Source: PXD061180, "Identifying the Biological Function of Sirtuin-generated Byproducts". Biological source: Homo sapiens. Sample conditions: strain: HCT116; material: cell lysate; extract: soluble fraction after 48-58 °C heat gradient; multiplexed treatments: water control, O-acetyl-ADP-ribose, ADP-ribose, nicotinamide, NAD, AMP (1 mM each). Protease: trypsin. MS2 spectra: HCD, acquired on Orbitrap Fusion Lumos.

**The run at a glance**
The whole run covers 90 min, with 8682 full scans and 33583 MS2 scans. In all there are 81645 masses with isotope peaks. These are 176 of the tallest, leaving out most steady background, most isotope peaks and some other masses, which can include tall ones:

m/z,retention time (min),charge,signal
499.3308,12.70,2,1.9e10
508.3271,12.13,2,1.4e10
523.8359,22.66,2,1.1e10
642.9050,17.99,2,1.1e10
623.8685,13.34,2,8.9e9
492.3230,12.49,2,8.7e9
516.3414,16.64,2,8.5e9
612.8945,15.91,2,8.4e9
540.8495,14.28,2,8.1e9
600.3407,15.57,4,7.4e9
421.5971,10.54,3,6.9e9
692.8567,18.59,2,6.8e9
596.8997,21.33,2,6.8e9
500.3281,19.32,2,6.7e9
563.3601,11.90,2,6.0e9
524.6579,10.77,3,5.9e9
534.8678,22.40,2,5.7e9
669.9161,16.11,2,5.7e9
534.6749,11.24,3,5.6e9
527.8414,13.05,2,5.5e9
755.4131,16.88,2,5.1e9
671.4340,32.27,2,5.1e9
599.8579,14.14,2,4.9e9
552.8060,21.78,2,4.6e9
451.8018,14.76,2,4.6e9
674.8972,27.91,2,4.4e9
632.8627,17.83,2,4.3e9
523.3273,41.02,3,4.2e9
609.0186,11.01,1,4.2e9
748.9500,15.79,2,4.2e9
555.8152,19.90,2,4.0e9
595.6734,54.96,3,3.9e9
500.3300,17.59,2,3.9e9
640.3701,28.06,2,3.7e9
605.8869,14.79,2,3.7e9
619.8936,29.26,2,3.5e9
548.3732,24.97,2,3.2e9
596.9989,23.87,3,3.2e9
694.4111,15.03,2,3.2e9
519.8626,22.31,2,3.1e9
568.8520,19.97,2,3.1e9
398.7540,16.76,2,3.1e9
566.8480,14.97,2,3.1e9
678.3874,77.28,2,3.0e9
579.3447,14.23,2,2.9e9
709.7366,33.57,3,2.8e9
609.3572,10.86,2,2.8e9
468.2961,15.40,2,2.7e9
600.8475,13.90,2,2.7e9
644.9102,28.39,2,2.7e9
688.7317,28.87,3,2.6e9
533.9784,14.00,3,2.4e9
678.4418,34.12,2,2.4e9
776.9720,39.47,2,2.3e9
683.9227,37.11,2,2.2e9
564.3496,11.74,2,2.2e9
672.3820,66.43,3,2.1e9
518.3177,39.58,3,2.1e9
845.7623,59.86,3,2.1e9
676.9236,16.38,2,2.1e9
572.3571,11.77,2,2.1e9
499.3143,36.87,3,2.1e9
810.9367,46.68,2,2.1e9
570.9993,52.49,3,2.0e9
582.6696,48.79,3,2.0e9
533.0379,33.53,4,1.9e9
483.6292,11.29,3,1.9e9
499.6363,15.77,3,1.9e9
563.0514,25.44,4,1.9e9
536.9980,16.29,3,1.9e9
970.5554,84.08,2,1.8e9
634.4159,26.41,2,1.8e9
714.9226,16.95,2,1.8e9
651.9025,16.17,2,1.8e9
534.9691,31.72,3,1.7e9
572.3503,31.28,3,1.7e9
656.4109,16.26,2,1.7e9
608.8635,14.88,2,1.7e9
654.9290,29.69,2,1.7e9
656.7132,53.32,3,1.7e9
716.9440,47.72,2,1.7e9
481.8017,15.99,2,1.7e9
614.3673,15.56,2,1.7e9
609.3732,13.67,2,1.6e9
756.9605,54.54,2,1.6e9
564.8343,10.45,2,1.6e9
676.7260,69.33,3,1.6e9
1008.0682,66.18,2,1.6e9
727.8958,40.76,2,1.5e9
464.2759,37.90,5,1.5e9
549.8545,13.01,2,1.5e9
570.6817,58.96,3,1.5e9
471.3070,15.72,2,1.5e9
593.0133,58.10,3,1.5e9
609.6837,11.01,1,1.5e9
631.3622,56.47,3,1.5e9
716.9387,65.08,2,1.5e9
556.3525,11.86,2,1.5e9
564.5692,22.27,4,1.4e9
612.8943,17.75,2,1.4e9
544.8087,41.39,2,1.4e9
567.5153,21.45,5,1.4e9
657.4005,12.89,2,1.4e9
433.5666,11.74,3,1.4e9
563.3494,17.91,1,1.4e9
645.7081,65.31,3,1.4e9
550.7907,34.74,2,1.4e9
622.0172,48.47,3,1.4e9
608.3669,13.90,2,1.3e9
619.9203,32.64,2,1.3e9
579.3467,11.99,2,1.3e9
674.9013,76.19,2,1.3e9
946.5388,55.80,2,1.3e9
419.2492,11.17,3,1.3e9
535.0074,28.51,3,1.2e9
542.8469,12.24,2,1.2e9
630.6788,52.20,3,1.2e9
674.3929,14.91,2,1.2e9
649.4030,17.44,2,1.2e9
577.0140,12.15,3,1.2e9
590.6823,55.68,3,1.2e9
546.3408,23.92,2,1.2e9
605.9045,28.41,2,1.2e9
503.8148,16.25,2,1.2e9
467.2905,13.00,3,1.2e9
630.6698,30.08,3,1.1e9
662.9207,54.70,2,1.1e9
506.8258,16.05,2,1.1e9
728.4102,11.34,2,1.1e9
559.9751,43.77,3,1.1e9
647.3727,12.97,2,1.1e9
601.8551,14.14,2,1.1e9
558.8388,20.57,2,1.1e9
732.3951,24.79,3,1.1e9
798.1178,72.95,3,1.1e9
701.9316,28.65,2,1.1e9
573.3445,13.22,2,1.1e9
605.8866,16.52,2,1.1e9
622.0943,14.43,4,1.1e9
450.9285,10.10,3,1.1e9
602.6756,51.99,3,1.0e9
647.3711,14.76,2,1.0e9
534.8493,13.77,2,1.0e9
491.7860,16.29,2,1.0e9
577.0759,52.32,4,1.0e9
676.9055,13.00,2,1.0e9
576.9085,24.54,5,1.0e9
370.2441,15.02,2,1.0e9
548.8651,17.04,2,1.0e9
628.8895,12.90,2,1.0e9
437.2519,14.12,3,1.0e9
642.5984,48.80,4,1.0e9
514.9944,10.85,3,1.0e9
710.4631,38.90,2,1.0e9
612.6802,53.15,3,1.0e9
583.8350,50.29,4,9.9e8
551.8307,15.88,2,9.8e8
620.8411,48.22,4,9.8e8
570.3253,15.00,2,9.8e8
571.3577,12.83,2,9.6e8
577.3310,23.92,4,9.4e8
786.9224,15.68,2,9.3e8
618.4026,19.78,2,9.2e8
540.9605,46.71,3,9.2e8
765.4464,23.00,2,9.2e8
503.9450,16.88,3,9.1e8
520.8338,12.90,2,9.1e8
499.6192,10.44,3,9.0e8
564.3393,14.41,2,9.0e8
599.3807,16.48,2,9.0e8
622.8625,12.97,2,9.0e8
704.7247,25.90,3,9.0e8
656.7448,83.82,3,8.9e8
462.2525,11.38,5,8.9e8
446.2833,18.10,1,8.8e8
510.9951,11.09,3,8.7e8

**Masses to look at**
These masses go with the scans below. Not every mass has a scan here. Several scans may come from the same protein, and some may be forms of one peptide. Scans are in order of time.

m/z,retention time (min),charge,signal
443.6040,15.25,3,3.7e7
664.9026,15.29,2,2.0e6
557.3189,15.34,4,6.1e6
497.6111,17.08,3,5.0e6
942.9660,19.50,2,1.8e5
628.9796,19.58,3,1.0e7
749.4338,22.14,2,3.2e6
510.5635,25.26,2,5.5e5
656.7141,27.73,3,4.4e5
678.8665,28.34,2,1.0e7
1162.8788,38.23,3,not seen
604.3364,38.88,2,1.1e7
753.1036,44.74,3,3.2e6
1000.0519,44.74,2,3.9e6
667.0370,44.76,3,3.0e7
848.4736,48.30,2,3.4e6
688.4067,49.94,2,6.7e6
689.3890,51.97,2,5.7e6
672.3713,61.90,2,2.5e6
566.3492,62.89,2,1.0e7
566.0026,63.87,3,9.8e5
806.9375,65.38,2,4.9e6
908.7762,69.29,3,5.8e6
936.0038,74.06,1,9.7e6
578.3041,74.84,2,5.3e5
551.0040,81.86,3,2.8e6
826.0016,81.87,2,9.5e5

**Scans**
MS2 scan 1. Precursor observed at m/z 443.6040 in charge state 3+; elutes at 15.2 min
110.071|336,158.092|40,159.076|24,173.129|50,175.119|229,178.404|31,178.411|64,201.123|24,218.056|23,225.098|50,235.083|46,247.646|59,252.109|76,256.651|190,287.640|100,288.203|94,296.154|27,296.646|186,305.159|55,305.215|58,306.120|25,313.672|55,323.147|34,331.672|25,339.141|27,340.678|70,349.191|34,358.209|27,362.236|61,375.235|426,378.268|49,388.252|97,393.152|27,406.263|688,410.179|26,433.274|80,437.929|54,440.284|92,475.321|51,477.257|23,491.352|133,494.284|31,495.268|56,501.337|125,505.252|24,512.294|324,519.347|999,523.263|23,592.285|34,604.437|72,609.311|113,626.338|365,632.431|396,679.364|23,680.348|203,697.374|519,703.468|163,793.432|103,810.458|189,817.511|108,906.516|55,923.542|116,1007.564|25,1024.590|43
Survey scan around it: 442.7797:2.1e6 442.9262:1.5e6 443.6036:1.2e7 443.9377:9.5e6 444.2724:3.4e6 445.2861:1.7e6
Fragment matches: 175.119 y1, 288.203 y2, 375.235 y3, 512.294 y4, 256.651 y4++, 626.338 y5, 313.672 y5++, 697.374 y6, 349.191 y6++, 810.458 y7, 923.542 y8, 406.263 b1, 519.347 b2, 632.431 b3, 703.468 b4, 817.511 b5, 158.092 y1-NH3, 358.209 y3-NH3, 494.284 y4-H2O, 495.268 y4-NH3, 247.646 y4-H2O++, 609.311 y5-NH3, 305.159 y5-NH3++, 679.364 y6-H2O, 680.348 y6-NH3, 340.678 y6-NH3++, 793.432 y7-NH3, 906.516 y8-NH3, 501.337 b2-H2O, 378.268 a1, 491.352 a2, 604.437 a3, 437.929 parent-NH3+++, 173.129 int. SL-CO, 201.123 int. SL, 225.098 int. HS, 252.109 int. NH, 323.147 int. ANH, 339.141 int. NHS, 410.179 int. ANHS, 110.071 H immonium, 305.215 tag ion
Assignment: [TMTpro]-TLLANHSLR
Probability: 0.99
Could also be: n/a

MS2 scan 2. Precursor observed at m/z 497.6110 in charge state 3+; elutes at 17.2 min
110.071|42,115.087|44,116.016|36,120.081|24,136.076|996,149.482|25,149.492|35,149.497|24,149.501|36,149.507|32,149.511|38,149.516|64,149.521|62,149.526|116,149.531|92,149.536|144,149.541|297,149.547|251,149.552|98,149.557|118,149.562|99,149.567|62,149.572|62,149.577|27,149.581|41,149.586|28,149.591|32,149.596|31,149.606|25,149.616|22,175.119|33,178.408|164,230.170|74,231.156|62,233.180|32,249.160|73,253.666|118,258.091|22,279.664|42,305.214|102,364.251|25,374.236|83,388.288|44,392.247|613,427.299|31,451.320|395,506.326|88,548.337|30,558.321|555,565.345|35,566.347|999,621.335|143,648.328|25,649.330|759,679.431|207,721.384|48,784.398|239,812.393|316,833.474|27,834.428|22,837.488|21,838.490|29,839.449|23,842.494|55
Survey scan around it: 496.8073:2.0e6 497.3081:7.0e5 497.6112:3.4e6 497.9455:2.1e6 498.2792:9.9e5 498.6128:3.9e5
Fragment matches: 451.320 y1, 566.347 y2, 679.431 y3, 842.494 y4, 392.247 b1, 649.330 b3, 812.393 b4, 548.337 y2-H2O, 364.251 a1, 621.335 a3, 784.398 a4, 258.091 int. PC[Carbamidomethyl], 136.076 Y immonium, 305.214 tag ion
Assignment: [TMTpro]-SPC[Carbamidomethyl]YIDK[TMTpro]
Probability: 0.95
Could also be: n/a

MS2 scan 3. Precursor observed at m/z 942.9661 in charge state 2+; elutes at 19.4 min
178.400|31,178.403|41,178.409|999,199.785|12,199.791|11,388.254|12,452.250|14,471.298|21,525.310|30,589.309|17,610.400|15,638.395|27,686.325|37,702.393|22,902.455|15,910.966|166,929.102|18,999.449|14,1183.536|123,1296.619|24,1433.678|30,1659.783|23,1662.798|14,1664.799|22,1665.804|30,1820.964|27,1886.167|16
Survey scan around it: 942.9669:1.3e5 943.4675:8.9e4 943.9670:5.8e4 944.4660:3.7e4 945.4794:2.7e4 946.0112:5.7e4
Fragment matches: 686.325 y5, 999.449 y8, 1183.536 y10, 1296.619 y11, 1433.678 y12, 452.250 b1, 589.309 b2, 702.393 b3, 525.310 b2-CH4SO, 638.395 b3-CH4SO, 910.966 parent-CH4SO++
Assignment: [TMTpro]-M[Oxidation]HLPSPTDSNFYR
Probability: 0.90
Could also be: n/a

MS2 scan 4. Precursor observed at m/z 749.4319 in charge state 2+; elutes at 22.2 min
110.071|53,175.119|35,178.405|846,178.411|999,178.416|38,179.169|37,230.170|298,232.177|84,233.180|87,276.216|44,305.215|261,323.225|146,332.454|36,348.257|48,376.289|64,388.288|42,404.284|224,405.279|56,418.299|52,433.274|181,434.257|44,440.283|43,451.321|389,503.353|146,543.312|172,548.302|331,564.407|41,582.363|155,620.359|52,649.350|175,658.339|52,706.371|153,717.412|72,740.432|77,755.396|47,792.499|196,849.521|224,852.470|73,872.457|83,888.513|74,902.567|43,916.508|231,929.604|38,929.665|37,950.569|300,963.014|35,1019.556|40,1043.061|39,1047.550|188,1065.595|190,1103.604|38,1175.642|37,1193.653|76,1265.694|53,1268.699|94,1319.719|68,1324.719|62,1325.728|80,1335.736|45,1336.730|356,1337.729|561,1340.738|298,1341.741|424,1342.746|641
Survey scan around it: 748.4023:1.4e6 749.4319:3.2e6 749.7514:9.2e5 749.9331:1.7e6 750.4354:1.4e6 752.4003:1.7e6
Fragment matches: 451.321 y1, 582.363 y2, 792.499 y4, 849.521 y5, 950.569 y6, 1065.595 y7, 433.274 b1, 548.302 b2, 649.350 b3, 706.371 b4, 916.508 b6, 1047.550 b7, 405.279 a1, 888.513 a6, 1019.556 a7, 740.432 parent-H2O++, 305.215 tag ion
Assignment: [TMTpro]-QDTGPLMK[TMTpro]
Probability: 0.99
Could also be: n/a

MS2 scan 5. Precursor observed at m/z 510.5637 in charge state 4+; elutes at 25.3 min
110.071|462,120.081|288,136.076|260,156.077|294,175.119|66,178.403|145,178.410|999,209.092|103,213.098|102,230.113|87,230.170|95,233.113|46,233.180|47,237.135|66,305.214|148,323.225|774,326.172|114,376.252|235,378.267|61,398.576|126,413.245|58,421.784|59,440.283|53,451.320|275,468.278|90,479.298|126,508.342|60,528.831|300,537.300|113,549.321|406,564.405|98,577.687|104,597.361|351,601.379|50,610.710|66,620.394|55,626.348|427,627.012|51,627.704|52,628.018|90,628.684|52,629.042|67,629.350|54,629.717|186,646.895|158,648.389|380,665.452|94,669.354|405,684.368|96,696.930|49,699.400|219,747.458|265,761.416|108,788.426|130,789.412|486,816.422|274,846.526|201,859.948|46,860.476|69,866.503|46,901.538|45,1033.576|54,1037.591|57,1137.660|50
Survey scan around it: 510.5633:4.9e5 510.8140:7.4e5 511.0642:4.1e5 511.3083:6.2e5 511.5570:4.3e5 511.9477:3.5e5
Fragment matches: none
Assignment: unidentified

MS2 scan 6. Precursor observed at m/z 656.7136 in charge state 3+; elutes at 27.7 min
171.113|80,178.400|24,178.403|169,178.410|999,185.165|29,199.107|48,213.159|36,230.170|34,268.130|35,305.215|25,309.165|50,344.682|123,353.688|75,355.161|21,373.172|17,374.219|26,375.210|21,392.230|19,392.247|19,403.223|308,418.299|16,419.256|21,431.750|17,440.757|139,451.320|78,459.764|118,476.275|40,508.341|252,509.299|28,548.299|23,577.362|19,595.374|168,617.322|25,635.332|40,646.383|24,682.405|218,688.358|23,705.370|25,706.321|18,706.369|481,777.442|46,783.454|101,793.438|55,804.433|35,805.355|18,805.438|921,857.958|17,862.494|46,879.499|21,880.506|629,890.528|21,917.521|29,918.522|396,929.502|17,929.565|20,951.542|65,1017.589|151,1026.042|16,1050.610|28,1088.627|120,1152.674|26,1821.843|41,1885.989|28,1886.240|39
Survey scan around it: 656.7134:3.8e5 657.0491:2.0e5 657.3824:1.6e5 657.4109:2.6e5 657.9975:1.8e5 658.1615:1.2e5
Fragment matches: 451.320 y1, 508.341 y2, 595.374 y3, 682.405 y4, 783.454 y5, 392.230 y5++, 880.506 y6, 440.757 y6++, 951.542 y7, 476.275 y7++, 1050.610 y8, 419.256 b1, 548.299 b2, 635.332 b3, 706.369 b4, 805.438 b5, 918.522 b6, 1017.589 b7, 1088.627 b8, 577.362 y3-H2O, 862.494 y6-H2O, 431.750 y6-H2O++, 617.322 b3-H2O, 688.358 b4-H2O, 777.442 a5, 890.528 a6, 171.113 int. AV, 185.165 int. VI-CO, 199.107 int. PT, 213.159 int. VI, 373.172 int. PTSS, 305.215 tag ion
Assignment: [TMTpro]-NESAVIVAPTSSGK[TMTpro]
Probability: 0.99
Could also be: n/a

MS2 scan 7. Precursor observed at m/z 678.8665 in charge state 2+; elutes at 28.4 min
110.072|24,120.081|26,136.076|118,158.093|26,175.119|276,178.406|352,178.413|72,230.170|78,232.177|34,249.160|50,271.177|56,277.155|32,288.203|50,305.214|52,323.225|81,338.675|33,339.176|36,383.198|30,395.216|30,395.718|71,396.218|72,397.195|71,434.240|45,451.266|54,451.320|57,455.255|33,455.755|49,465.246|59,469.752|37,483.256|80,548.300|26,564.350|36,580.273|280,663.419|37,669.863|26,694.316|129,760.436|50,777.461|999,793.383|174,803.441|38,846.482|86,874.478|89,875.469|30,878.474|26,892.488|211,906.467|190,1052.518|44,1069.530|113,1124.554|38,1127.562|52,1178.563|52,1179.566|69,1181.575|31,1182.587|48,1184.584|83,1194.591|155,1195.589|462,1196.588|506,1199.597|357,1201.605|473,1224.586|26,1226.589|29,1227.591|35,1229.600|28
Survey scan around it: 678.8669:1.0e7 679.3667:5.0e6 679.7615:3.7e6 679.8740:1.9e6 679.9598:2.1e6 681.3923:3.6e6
Fragment matches: 175.119 y1, 288.203 y2, 451.266 y3, 564.350 y4, 663.419 y5, 777.461 y6, 892.488 y7, 465.246 b1, 580.273 b2, 694.316 b3, 793.383 b4, 906.467 b5, 1069.530 b6, 158.093 y1-NH3, 271.177 y2-NH3, 434.240 y3-NH3, 760.436 y6-NH3, 875.469 y7-NH3, 878.474 a5, 669.863 parent-H2O++, 249.160 int. LY-CO, 277.155 int. LY, 136.076 Y immonium, 305.214 tag ion
Assignment: [TMTpro]-C[Carbamidomethyl]N[Deamidated]NVLYIR
Probability: 0.99
Could also be: n/a

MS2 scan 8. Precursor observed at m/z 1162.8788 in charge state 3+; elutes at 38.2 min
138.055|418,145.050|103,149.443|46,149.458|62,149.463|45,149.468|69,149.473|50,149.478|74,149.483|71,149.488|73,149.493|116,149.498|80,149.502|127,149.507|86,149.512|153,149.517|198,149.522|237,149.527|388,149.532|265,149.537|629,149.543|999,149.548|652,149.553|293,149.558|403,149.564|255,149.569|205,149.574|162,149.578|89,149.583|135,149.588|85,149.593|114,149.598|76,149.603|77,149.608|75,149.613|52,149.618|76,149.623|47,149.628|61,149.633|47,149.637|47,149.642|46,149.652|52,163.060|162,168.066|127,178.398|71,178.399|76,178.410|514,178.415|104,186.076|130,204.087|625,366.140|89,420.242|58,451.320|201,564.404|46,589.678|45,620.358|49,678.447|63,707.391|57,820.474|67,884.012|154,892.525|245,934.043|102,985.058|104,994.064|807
Fragment matches: 451.320 y1, 564.404 y2, 678.447 y3, 420.242 b1, 620.358 b3, 707.391 b4, 820.474 b5, 138.055 oxonium HexNAc fragment, 168.066 oxonium HexNAc-2H2O, 186.076 oxonium HexNAc-H2O, 204.087 oxonium HexNAc, 366.140 oxonium HexHexNAc, 892.525 Y0++, 994.064 Y1++
Assignment: [TMTpro]-DSLSIN[Glycan:HexNAc2Hex8]ATNIK[TMTpro]
Probability: 0.90
Could also be: n/a

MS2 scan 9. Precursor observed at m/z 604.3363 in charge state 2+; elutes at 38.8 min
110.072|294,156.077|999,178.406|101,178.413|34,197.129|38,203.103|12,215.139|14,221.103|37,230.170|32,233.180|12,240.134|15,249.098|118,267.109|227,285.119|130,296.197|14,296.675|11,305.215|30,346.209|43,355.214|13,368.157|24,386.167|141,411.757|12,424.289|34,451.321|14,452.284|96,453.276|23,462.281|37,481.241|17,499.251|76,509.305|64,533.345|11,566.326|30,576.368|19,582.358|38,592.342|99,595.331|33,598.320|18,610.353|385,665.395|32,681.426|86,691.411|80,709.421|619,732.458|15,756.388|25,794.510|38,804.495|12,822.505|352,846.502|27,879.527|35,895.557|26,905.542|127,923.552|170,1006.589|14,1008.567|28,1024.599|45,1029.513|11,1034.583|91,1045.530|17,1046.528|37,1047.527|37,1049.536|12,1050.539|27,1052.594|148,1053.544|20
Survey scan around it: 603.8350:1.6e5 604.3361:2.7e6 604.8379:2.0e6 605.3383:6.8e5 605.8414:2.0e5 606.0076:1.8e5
Fragment matches: 156.077 y1, 285.119 y2, 386.167 y3, 499.251 y4, 598.320 y5, 756.388 y7, 452.284 b1, 509.305 b2, 610.353 b3, 709.421 b4, 822.505 b5, 923.552 b6, 1052.594 b7, 267.109 y2-H2O, 368.157 y3-H2O, 481.241 y4-H2O, 592.342 b3-H2O, 691.411 b4-H2O, 804.495 b5-H2O, 905.542 b6-H2O, 1034.583 b7-H2O, 424.289 a1, 582.358 a3, 681.426 a4, 794.510 a5, 895.557 a6, 1024.599 a7, 595.331 parent-H2O++, 197.129 int. LT-H2O, 215.139 int. LT, 110.072 H immonium, 305.215 tag ion
Assignment: [TMTpro]-FGTVLTEH
Probability: 0.99
Could also be: n/a

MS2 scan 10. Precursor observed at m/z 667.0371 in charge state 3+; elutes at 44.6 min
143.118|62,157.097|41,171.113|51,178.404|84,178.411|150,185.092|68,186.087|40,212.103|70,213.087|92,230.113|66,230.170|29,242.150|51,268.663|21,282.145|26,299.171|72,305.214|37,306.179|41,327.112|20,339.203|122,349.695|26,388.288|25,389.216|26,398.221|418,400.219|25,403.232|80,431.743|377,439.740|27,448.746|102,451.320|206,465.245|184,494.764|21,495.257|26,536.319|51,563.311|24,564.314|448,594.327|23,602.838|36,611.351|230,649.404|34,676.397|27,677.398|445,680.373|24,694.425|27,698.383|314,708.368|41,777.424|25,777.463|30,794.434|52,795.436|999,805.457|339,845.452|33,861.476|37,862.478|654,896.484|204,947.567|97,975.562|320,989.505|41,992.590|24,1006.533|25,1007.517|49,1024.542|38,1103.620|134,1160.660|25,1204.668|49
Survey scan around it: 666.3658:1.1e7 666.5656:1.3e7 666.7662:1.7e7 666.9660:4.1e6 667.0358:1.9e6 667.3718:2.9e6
Fragment matches: 451.320 y1, 611.351 y2, 306.179 y2++, 698.383 y3, 349.695 y3++, 795.436 y4, 398.221 y4++, 896.484 y5, 448.746 y5++, 1024.542 y6, 465.245 b1, 564.314 b2, 677.398 b3, 805.457 b4, 862.478 b5, 975.562 b6, 1103.620 b7, 1204.668 b8, 594.327 y2-NH3, 680.373 y3-H2O, 777.424 y4-H2O, 389.216 y4-H2O++, 439.740 y5-H2O++, 1006.533 y6-H2O, 1007.517 y6-NH3, 845.452 b5-NH3, 536.319 a2, 649.404 a3, 777.463 a4, 947.567 a6, 143.118 int. GL-CO, 157.097 int. PS-CO, 171.113 int. GL, 185.092 int. PS, 186.087 int. QG, 212.103 int. QT-H2O, 230.113 int. QT, 242.150 int. LQ, 299.171 int. LQG, 400.219 int. GLQT, 305.214 tag ion
Assignment: [TMTpro]-C[Carbamidomethyl]VLQGLQTPSC[Carbamidomethyl]K[TMTpro]
Probability: 0.99
Could also be: n/a

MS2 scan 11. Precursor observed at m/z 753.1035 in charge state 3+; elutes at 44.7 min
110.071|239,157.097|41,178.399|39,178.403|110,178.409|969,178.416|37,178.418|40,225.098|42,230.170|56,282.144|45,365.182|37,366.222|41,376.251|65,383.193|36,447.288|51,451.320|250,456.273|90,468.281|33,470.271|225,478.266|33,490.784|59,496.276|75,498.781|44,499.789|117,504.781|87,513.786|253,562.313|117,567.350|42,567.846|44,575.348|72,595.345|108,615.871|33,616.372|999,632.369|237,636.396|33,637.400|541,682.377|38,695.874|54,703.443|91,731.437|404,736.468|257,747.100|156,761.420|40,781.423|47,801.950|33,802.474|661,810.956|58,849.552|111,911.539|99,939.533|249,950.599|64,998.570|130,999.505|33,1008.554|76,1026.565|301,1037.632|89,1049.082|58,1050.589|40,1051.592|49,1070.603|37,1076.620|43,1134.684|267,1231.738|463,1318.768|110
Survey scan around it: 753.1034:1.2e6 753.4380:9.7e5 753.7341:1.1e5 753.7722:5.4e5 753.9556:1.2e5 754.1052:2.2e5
Fragment matches: 451.320 y1, 637.400 y2, 736.468 y3, 849.552 y4, 950.599 y5, 1037.632 y6, 1134.684 y7, 567.846 y7++, 1231.738 y8, 616.372 y8++, 1318.768 y9, 376.251 b1, 447.288 b2, 575.348 b4, 632.369 b5, 731.437 b6, 802.474 b7, 939.533 b8, 470.271 b8++, 1026.565 b9, 513.786 b9++, 562.313 b10++, 761.420 b14++, 810.956 b15++, 1008.554 b9-H2O, 504.781 b9-H2O++, 695.874 b13-H2O++, 801.950 b15-H2O++, 703.443 a6, 911.539 a8, 998.570 a9, 747.100 parent-H2O+++, 157.097 int. GV, 225.098 int. HS, 282.144 int. SPP, 383.193 int. PPST, 496.276 int. PPSTL, 595.345 int. PPSTLV, 110.071 H immonium
Assignment: [TMTpro]-AAGAGVAHSPPSTLVWK[TMTpro]
Probability: 0.99
Could also be: n/a

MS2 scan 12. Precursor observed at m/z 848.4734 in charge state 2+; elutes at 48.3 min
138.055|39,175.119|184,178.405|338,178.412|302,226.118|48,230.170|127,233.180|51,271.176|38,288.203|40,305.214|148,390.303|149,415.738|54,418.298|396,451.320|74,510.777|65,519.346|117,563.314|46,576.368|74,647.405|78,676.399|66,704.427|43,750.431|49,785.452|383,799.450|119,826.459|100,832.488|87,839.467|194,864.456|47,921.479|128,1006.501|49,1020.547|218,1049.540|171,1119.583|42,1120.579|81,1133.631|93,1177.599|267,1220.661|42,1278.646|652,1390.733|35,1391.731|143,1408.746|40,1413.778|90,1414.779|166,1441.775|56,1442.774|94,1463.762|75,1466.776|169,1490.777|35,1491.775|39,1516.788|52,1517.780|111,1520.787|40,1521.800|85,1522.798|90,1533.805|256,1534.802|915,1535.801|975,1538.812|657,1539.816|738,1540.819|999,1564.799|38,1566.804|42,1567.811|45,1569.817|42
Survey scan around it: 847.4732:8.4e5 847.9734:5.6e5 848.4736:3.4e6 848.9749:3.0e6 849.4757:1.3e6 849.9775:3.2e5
Fragment matches: 175.119 y1, 288.203 y2, 563.314 y5, 676.399 y6, 832.488 y8, 1049.540 y10, 1120.579 y11, 1177.599 y12, 1278.646 y13, 418.298 b1, 519.346 b2, 576.368 b3, 647.405 b4, 704.427 b5, 864.456 b6, 921.479 b7, 1020.547 b8, 1133.631 b9, 1220.661 b10, 1408.746 b12, 271.176 y2-NH3, 1390.733 b12-H2O, 390.303 a1, 839.467 parent-H2O++, 305.214 tag ion
Assignment: [TMTpro]-LTGAGC[Carbamidomethyl]GVLSSTLR
Probability: 0.99
Could also be: n/a

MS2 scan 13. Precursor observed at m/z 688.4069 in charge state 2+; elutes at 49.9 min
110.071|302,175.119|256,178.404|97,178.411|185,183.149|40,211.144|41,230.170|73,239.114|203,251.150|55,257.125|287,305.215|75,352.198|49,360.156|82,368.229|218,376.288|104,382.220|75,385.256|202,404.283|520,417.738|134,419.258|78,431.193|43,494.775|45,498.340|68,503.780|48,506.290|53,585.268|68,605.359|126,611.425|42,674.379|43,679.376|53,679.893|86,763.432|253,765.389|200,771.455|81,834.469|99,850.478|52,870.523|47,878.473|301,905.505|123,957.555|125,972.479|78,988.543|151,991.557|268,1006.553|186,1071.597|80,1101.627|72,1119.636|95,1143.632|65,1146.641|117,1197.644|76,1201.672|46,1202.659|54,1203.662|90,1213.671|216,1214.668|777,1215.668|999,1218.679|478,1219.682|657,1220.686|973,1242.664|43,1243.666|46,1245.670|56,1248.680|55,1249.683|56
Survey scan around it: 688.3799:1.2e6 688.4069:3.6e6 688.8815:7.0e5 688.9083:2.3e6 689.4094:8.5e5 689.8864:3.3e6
Fragment matches: 175.119 y1, 385.256 y3, 498.340 y4, 611.425 y5, 771.455 y6, 870.523 y7, 957.555 y8, 419.258 b1, 506.290 b2, 605.359 b3, 765.389 b4, 878.473 b5, 991.557 b6, 368.229 y3-NH3, 850.478 a5, 679.893 parent-NH3++, 305.215 tag ion
Assignment: [TMTpro]-NSVC[Carbamidomethyl]IIPLR
Probability: 0.99
Could also be: n/a

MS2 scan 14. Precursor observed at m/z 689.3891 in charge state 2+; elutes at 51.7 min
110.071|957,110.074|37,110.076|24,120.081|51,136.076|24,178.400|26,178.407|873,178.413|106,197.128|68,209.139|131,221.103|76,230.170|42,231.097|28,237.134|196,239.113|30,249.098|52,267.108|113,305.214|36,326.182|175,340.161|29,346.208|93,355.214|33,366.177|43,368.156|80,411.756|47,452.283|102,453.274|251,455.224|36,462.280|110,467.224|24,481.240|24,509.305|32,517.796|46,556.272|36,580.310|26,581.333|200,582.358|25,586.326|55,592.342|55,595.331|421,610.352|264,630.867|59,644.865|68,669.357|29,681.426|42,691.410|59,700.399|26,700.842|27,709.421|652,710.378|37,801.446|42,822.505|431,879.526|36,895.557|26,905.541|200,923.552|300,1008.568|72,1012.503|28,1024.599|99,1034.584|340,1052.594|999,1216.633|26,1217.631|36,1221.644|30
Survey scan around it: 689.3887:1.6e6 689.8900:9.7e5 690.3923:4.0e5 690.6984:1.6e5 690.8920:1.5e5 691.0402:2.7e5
Relative to scan 9, the neutral mass is about 170.11 Da heavier. Recurring here: that scan's b1, b2, b3, b4, b5, b6 and b7. Shifted by that mass: scan 9's y1 to 326.182 (y3 here), y2 to 455.224 (y4 here), y3 to 556.272 (y5 here), y4 to 669.357 (y6 here).
Fragment matches: 326.182 y3, 455.224 y4, 556.272 y5, 669.357 y6, 452.283 b1, 509.305 b2, 610.352 b3, 709.421 b4, 822.505 b5, 923.552 b6, 1052.594 b7, 595.331 b8++, 644.865 b9++, 592.342 b3-H2O, 691.410 b4-H2O, 905.541 b6-H2O, 1034.584 b7-H2O, 586.326 b8-H2O++, 582.358 a3, 681.426 a4, 895.557 a6, 1024.599 a7, 209.139 int. HV-CO, 231.097 int. TE, 237.134 int. HV, 239.113 int. EH-CO, 249.098 int. EH-H2O, 267.108 int. EH, 366.177 int. EHV, 368.156 int. TEH, 467.224 int. TEHV, 481.240 int. LTEH, 110.071 H immonium, 120.081 F immonium, 305.214 tag ion
Assignment: [TMTpro]-FGTVLTEHVA
Probability: 0.99
Could also be: n/a

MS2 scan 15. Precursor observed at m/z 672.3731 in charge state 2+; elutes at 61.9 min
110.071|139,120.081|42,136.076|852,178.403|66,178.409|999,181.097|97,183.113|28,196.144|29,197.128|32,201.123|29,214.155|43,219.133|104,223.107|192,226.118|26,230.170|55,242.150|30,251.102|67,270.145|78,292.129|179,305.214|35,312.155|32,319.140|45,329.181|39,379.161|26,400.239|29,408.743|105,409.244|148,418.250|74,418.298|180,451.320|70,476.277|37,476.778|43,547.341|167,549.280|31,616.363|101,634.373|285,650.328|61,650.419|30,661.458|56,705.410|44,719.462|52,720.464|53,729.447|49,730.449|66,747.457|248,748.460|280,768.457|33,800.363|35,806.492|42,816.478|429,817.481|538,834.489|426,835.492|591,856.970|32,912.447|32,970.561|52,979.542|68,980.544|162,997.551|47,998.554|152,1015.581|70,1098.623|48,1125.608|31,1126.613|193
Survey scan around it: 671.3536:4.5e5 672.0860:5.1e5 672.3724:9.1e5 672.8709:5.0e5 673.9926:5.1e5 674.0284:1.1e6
Fragment matches: 219.133 y2, 418.298 b1, 547.341 b2, 634.373 b3, 747.457 b4, 834.489 b5, 997.551 b6, 1125.608 b7, 201.123 y2-H2O, 329.181 y3-H2O, 616.363 b3-H2O, 729.447 b4-H2O, 816.478 b5-H2O, 979.542 b6-H2O, 719.462 a4, 806.492 a5, 379.161 int. SYQ, 136.076 Y immonium, 305.214 tag ion
Assignment: [TMTpro]-LESLSYQLS
Probability: 0.99
Could also be: n/a

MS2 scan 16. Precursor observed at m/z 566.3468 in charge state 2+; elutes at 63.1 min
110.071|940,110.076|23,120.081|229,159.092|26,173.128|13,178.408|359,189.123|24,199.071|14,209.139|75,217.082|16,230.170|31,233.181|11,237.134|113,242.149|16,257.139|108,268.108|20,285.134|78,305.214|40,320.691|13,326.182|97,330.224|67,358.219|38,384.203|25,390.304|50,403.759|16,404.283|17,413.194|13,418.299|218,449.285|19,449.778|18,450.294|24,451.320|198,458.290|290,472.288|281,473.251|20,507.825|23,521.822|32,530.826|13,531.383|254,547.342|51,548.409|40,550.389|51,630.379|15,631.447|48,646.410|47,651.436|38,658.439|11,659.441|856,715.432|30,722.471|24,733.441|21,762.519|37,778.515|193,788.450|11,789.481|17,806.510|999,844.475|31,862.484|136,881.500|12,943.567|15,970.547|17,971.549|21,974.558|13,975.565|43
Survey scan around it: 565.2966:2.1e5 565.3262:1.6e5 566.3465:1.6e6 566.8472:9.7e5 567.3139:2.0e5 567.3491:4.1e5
Fragment matches: 189.123 y2, 326.182 y3, 473.251 y4, 418.299 b1, 531.383 b2, 659.441 b3, 806.510 b4, 943.567 b5, 472.288 b5++, 521.822 b6++, 789.481 b4-NH3, 390.304 a1, 631.447 a3, 778.515 a4, 209.139 int. HV-CO, 237.134 int. HV, 242.149 int. LQ, 257.139 int. FH-CO, 285.134 int. FH, 384.203 int. FHV, 413.194 int. QFH, 110.071 H immonium, 120.081 F immonium, 305.214 tag ion
Assignment: [TMTpro]-LLQFHVA
Probability: 0.98
Could also be: n/a

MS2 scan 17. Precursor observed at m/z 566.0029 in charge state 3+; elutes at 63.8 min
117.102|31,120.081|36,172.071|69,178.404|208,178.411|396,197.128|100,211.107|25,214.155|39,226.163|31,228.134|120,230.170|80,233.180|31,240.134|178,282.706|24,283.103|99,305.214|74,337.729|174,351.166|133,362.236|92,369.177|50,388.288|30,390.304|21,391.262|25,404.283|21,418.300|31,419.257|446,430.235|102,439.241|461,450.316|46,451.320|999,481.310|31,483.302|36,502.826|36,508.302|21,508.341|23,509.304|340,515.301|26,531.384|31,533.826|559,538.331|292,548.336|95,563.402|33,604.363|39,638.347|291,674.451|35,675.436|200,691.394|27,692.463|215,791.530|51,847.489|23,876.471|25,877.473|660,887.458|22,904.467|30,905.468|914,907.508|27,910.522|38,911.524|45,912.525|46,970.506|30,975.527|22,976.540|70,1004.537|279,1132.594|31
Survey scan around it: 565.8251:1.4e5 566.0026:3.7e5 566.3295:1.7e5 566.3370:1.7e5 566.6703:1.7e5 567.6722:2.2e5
Fragment matches: 451.320 y1, 226.163 y1++, 282.706 y2++, 692.463 y3, 791.530 y4, 362.236 b1, 509.304 b2, 638.347 b3, 905.468 b6, 1004.537 b7, 1132.594 b8, 674.451 y3-H2O, 675.436 y3-NH3, 887.458 b6-H2O, 481.310 a2, 877.473 a6, 976.540 a7, 228.134 int. VQ, 120.081 F immonium, 305.214 tag ion
Assignment: [TMTpro]-GFED[Dehydrated]GIVQLK[TMTpro]
Probability: 0.85
Could also be: anything else (0.15)

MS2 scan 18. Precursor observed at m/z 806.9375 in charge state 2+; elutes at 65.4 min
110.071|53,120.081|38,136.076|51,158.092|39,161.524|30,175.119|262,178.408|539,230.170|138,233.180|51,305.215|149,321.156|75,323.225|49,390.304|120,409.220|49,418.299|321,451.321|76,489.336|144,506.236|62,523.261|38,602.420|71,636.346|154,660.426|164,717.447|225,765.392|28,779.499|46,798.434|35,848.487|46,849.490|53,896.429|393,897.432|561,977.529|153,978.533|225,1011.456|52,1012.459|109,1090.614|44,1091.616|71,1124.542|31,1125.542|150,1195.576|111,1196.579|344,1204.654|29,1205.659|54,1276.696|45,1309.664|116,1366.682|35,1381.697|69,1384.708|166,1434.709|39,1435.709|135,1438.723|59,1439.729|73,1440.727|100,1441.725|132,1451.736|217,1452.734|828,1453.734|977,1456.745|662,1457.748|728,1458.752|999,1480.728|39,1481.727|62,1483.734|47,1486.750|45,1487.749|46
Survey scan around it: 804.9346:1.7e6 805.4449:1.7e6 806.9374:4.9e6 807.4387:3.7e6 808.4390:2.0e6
Fragment matches: 175.119 y1, 409.220 y3, 523.261 y4, 636.346 y5, 765.392 y6, 896.429 y7, 1011.456 y8, 506.236 y8++, 1124.542 y9, 1195.576 y10, 418.299 b1, 489.336 b2, 602.420 b3, 717.447 b4, 848.487 b5, 977.529 b6, 1090.614 b7, 1204.654 b8, 158.092 y1-NH3, 321.156 y2-NH3, 390.304 a1, 136.076 Y immonium, 305.215 tag ion
Assignment: [TMTpro]-LALDMEINAYR
Probability: 0.99
Could also be: n/a

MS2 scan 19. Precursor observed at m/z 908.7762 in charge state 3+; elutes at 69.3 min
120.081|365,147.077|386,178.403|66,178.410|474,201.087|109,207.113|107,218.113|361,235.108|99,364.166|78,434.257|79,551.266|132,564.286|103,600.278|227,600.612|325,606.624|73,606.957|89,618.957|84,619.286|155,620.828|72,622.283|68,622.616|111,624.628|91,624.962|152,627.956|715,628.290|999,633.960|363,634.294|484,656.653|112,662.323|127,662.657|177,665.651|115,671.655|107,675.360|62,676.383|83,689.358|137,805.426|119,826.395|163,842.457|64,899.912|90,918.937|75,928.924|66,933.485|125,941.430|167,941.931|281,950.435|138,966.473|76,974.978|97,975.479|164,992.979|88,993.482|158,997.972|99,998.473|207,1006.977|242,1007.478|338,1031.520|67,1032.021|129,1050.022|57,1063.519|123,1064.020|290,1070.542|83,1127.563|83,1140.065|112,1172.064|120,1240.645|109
Fragment matches: 147.077 y1, 218.113 y2, 434.257 b1, 676.383 b3, 805.426 b4, 933.485 b5, 1070.542 b6, 1127.563 b7, 564.286 b7++, 1240.645 b8, 620.828 b8++, 689.358 b9++, 826.395 b11++, 899.912 b12++, 950.435 b13++, 1006.977 b14++, 1063.519 b15++, 201.087 y2-NH3, 941.430 b13-H2O++, 941.931 b13-NH3++, 997.972 b14-H2O++, 998.473 b14-NH3++, 1172.064 b17-NH3++, 120.081 F immonium, 1007.478 b14++ M+1, 1064.020 b15++ M+1
Assignment: [TMTpro]-ELEEQHGIHC[Carbamidomethyl]NM[Oxidation]TLLFSFAQ
Probability: 0.99
Could also be: n/a

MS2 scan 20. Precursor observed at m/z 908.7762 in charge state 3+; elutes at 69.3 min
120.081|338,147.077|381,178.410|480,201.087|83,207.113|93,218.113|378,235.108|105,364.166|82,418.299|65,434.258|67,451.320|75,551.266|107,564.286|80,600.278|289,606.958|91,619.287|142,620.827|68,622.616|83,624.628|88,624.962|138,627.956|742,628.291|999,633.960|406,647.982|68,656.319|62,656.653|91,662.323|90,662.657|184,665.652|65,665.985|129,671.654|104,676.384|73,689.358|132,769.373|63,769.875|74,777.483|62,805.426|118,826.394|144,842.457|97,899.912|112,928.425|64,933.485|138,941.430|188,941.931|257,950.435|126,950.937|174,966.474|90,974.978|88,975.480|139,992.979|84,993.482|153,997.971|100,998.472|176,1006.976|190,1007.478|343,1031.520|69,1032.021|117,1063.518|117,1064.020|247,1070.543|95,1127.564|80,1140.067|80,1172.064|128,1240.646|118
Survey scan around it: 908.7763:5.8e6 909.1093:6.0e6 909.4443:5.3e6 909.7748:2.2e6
The same precursor as scan 19 and at about the same time. The peaks in common include that scan's b9++, b11++, b12++, b13++, b14++, b15++, y1 and y2.
Fragment matches: 147.077 y1, 218.113 y2, 434.258 b1, 676.384 b3, 805.426 b4, 933.485 b5, 1070.543 b6, 1127.564 b7, 564.286 b7++, 1240.646 b8, 620.827 b8++, 689.358 b9++, 769.373 b10++, 826.394 b11++, 899.912 b12++, 950.435 b13++, 1006.976 b14++, 1063.518 b15++, 201.087 y2-NH3, 941.430 b13-H2O++, 941.931 b13-NH3++, 997.971 b14-H2O++, 998.472 b14-NH3++, 1172.064 b17-NH3++, 120.081 F immonium, 769.875 b10++ M+1, 950.937 b13++ M+1, 1007.478 b14++ M+1, 1064.020 b15++ M+1
Assignment: [TMTpro]-ELEEQHGIHC[Carbamidomethyl]NM[Oxidation]TLLFSFAQ
Probability: 0.99
Could also be: n/a

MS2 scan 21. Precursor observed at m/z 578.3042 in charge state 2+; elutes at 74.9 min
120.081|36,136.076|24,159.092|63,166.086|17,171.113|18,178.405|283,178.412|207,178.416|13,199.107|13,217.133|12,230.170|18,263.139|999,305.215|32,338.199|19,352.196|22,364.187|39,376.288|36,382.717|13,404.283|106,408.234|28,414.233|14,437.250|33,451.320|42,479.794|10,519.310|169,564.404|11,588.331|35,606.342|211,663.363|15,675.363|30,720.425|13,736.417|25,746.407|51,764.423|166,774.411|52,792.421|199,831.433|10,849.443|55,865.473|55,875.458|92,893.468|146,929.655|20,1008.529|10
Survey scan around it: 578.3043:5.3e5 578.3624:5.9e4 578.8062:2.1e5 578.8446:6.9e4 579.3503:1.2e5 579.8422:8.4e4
Fragment matches: 166.086 y1, 263.139 y2, 364.187 y3, 404.283 b1, 519.310 b2, 606.342 b3, 792.421 b4, 893.468 b5, 588.331 b3-H2O, 774.411 b4-H2O, 875.458 b5-H2O, 376.288 a1, 764.423 a4, 865.473 a5, 171.113 int. TP-CO, 199.107 int. TP, 120.081 F immonium, 159.092 W immonium, 305.215 tag ion
Assignment: [TMTpro]-VDSWTPF
Probability: 0.99
Could also be: n/a

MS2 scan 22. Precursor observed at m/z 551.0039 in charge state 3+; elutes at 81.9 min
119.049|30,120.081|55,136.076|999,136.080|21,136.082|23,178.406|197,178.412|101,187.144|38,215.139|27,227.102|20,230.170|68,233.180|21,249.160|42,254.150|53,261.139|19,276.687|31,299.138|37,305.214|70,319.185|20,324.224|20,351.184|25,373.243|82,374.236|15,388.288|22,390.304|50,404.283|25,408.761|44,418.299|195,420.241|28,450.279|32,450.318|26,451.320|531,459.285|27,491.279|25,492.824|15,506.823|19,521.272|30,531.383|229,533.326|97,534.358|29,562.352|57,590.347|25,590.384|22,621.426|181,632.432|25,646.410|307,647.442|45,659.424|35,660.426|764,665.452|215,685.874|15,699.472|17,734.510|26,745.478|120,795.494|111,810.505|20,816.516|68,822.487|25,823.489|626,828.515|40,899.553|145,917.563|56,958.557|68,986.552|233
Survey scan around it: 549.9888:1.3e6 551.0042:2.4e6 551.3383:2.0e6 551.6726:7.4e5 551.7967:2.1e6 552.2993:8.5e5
Fragment matches: 451.320 y1, 276.687 y2++, 665.452 y3, 828.515 y4, 418.299 b1, 531.383 b2, 660.426 b3, 823.489 b4, 986.552 b5, 534.358 y2-H2O, 647.442 y3-H2O, 324.224 y3-H2O++, 810.505 y4-H2O, 390.304 a1, 632.432 a3, 795.494 a4, 958.557 a5, 187.144 int. LT-CO, 215.139 int. LT, 136.076 Y immonium, 305.214 tag ion
Assignment: [TMTpro]-LIEYYLTK[TMTpro]
Probability: 0.99
Could also be: n/a

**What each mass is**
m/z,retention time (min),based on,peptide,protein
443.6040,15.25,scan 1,[TMTpro]-TLLANHSLR,RNH1
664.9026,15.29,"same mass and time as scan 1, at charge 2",[TMTpro]-TLLANHSLR,RNH1
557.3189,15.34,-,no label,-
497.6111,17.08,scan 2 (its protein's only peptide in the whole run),[TMTpro]-SPC[Carbamidomethyl]YIDK[TMTpro],ALDH3A2 (rests on one peptide)
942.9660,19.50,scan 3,[TMTpro]-M[Oxidation]HLPSPTDSNFYR,EGFR
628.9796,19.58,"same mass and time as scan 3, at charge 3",[TMTpro]-M[Oxidation]HLPSPTDSNFYR,EGFR
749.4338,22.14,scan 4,[TMTpro]-QDTGPLMK[TMTpro],POLR2A
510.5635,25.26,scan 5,no label,-
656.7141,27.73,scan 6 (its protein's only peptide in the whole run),[TMTpro]-NESAVIVAPTSSGK[TMTpro],DDX60L (or a close relative) (rests on one peptide)
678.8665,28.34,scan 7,[TMTpro]-C[Carbamidomethyl]N[Deamidated]NVLYIR,SNRPF
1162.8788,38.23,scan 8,[TMTpro]-DSLSIN[Glycan:HexNAc2Hex8]ATNIK[TMTpro],EGFR
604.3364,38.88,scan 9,[TMTpro]-FGTVLTEH,DNPH1
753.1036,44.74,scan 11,[TMTpro]-AAGAGVAHSPPSTLVWK[TMTpro],LMNB2
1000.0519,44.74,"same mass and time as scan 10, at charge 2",[TMTpro]-C[Carbamidomethyl]VLQGLQTPSC[Carbamidomethyl]K[TMTpro],RNH1
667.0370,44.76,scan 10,[TMTpro]-C[Carbamidomethyl]VLQGLQTPSC[Carbamidomethyl]K[TMTpro],RNH1
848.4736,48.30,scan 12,[TMTpro]-LTGAGC[Carbamidomethyl]GVLSSTLR,RNH1
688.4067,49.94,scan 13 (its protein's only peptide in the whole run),[TMTpro]-NSVC[Carbamidomethyl]IIPLR,RRP9 (rests on one peptide)
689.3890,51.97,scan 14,[TMTpro]-FGTVLTEHVA,DNPH1
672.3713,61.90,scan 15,[TMTpro]-LESLSYQLS,LMNB2
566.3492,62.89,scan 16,[TMTpro]-LLQFHVA,POLR2A
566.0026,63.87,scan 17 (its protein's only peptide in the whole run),[TMTpro]-GFED[Dehydrated]GIVQLK[TMTpro],NFU1 (rests on one peptide)
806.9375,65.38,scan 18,[TMTpro]-LALDMEINAYR,LMNB2
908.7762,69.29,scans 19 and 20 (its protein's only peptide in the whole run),[TMTpro]-ELEEQHGIHC[Carbamidomethyl]NM[Oxidation]TLLFSFAQ,TALDO1 (rests on one peptide)
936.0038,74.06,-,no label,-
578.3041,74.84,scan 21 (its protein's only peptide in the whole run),[TMTpro]-VDSWTPF,CNTNAP1 (rests on one peptide)
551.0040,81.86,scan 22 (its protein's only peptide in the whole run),[TMTpro]-LIEYYLTK[TMTpro],NCOA7 (rests on one peptide)
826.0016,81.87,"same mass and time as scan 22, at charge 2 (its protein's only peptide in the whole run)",[TMTpro]-LIEYYLTK[TMTpro],NCOA7 (rests on one peptide)

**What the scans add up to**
- Scans 1, 10 and 12: 3 peptides of Ribonuclease inhibitor (RNH1, P13489). These scans cover residues 75-86, 97-110 and 393-401 of its 461 residues.
- Scans 3 and 8: 2 peptides of Epidermal growth factor receptor (EGFR, P00533). These scans cover residues 347-357 and 987-999 of its 1210 residues.
- Scans 4 and 16: 2 peptides of DNA-directed RNA polymerase II subunit RPB1 (POLR2A, P24928). These scans cover residues 309-315 and 1422-1429 of its 1970 residues.
- Scans 9 and 14: 2 peptides of 5-hydroxymethyl-dUMP N-hydrolase (DNPH1, O43598). These scans cover residues 49-58 of its 174 residues.
- Scans 11, 15 and 18: 3 peptides of Lamin-B2 (LMNB2, Q03252). These scans cover residues 314-322, 382-392 and 533-549 of its 620 residues.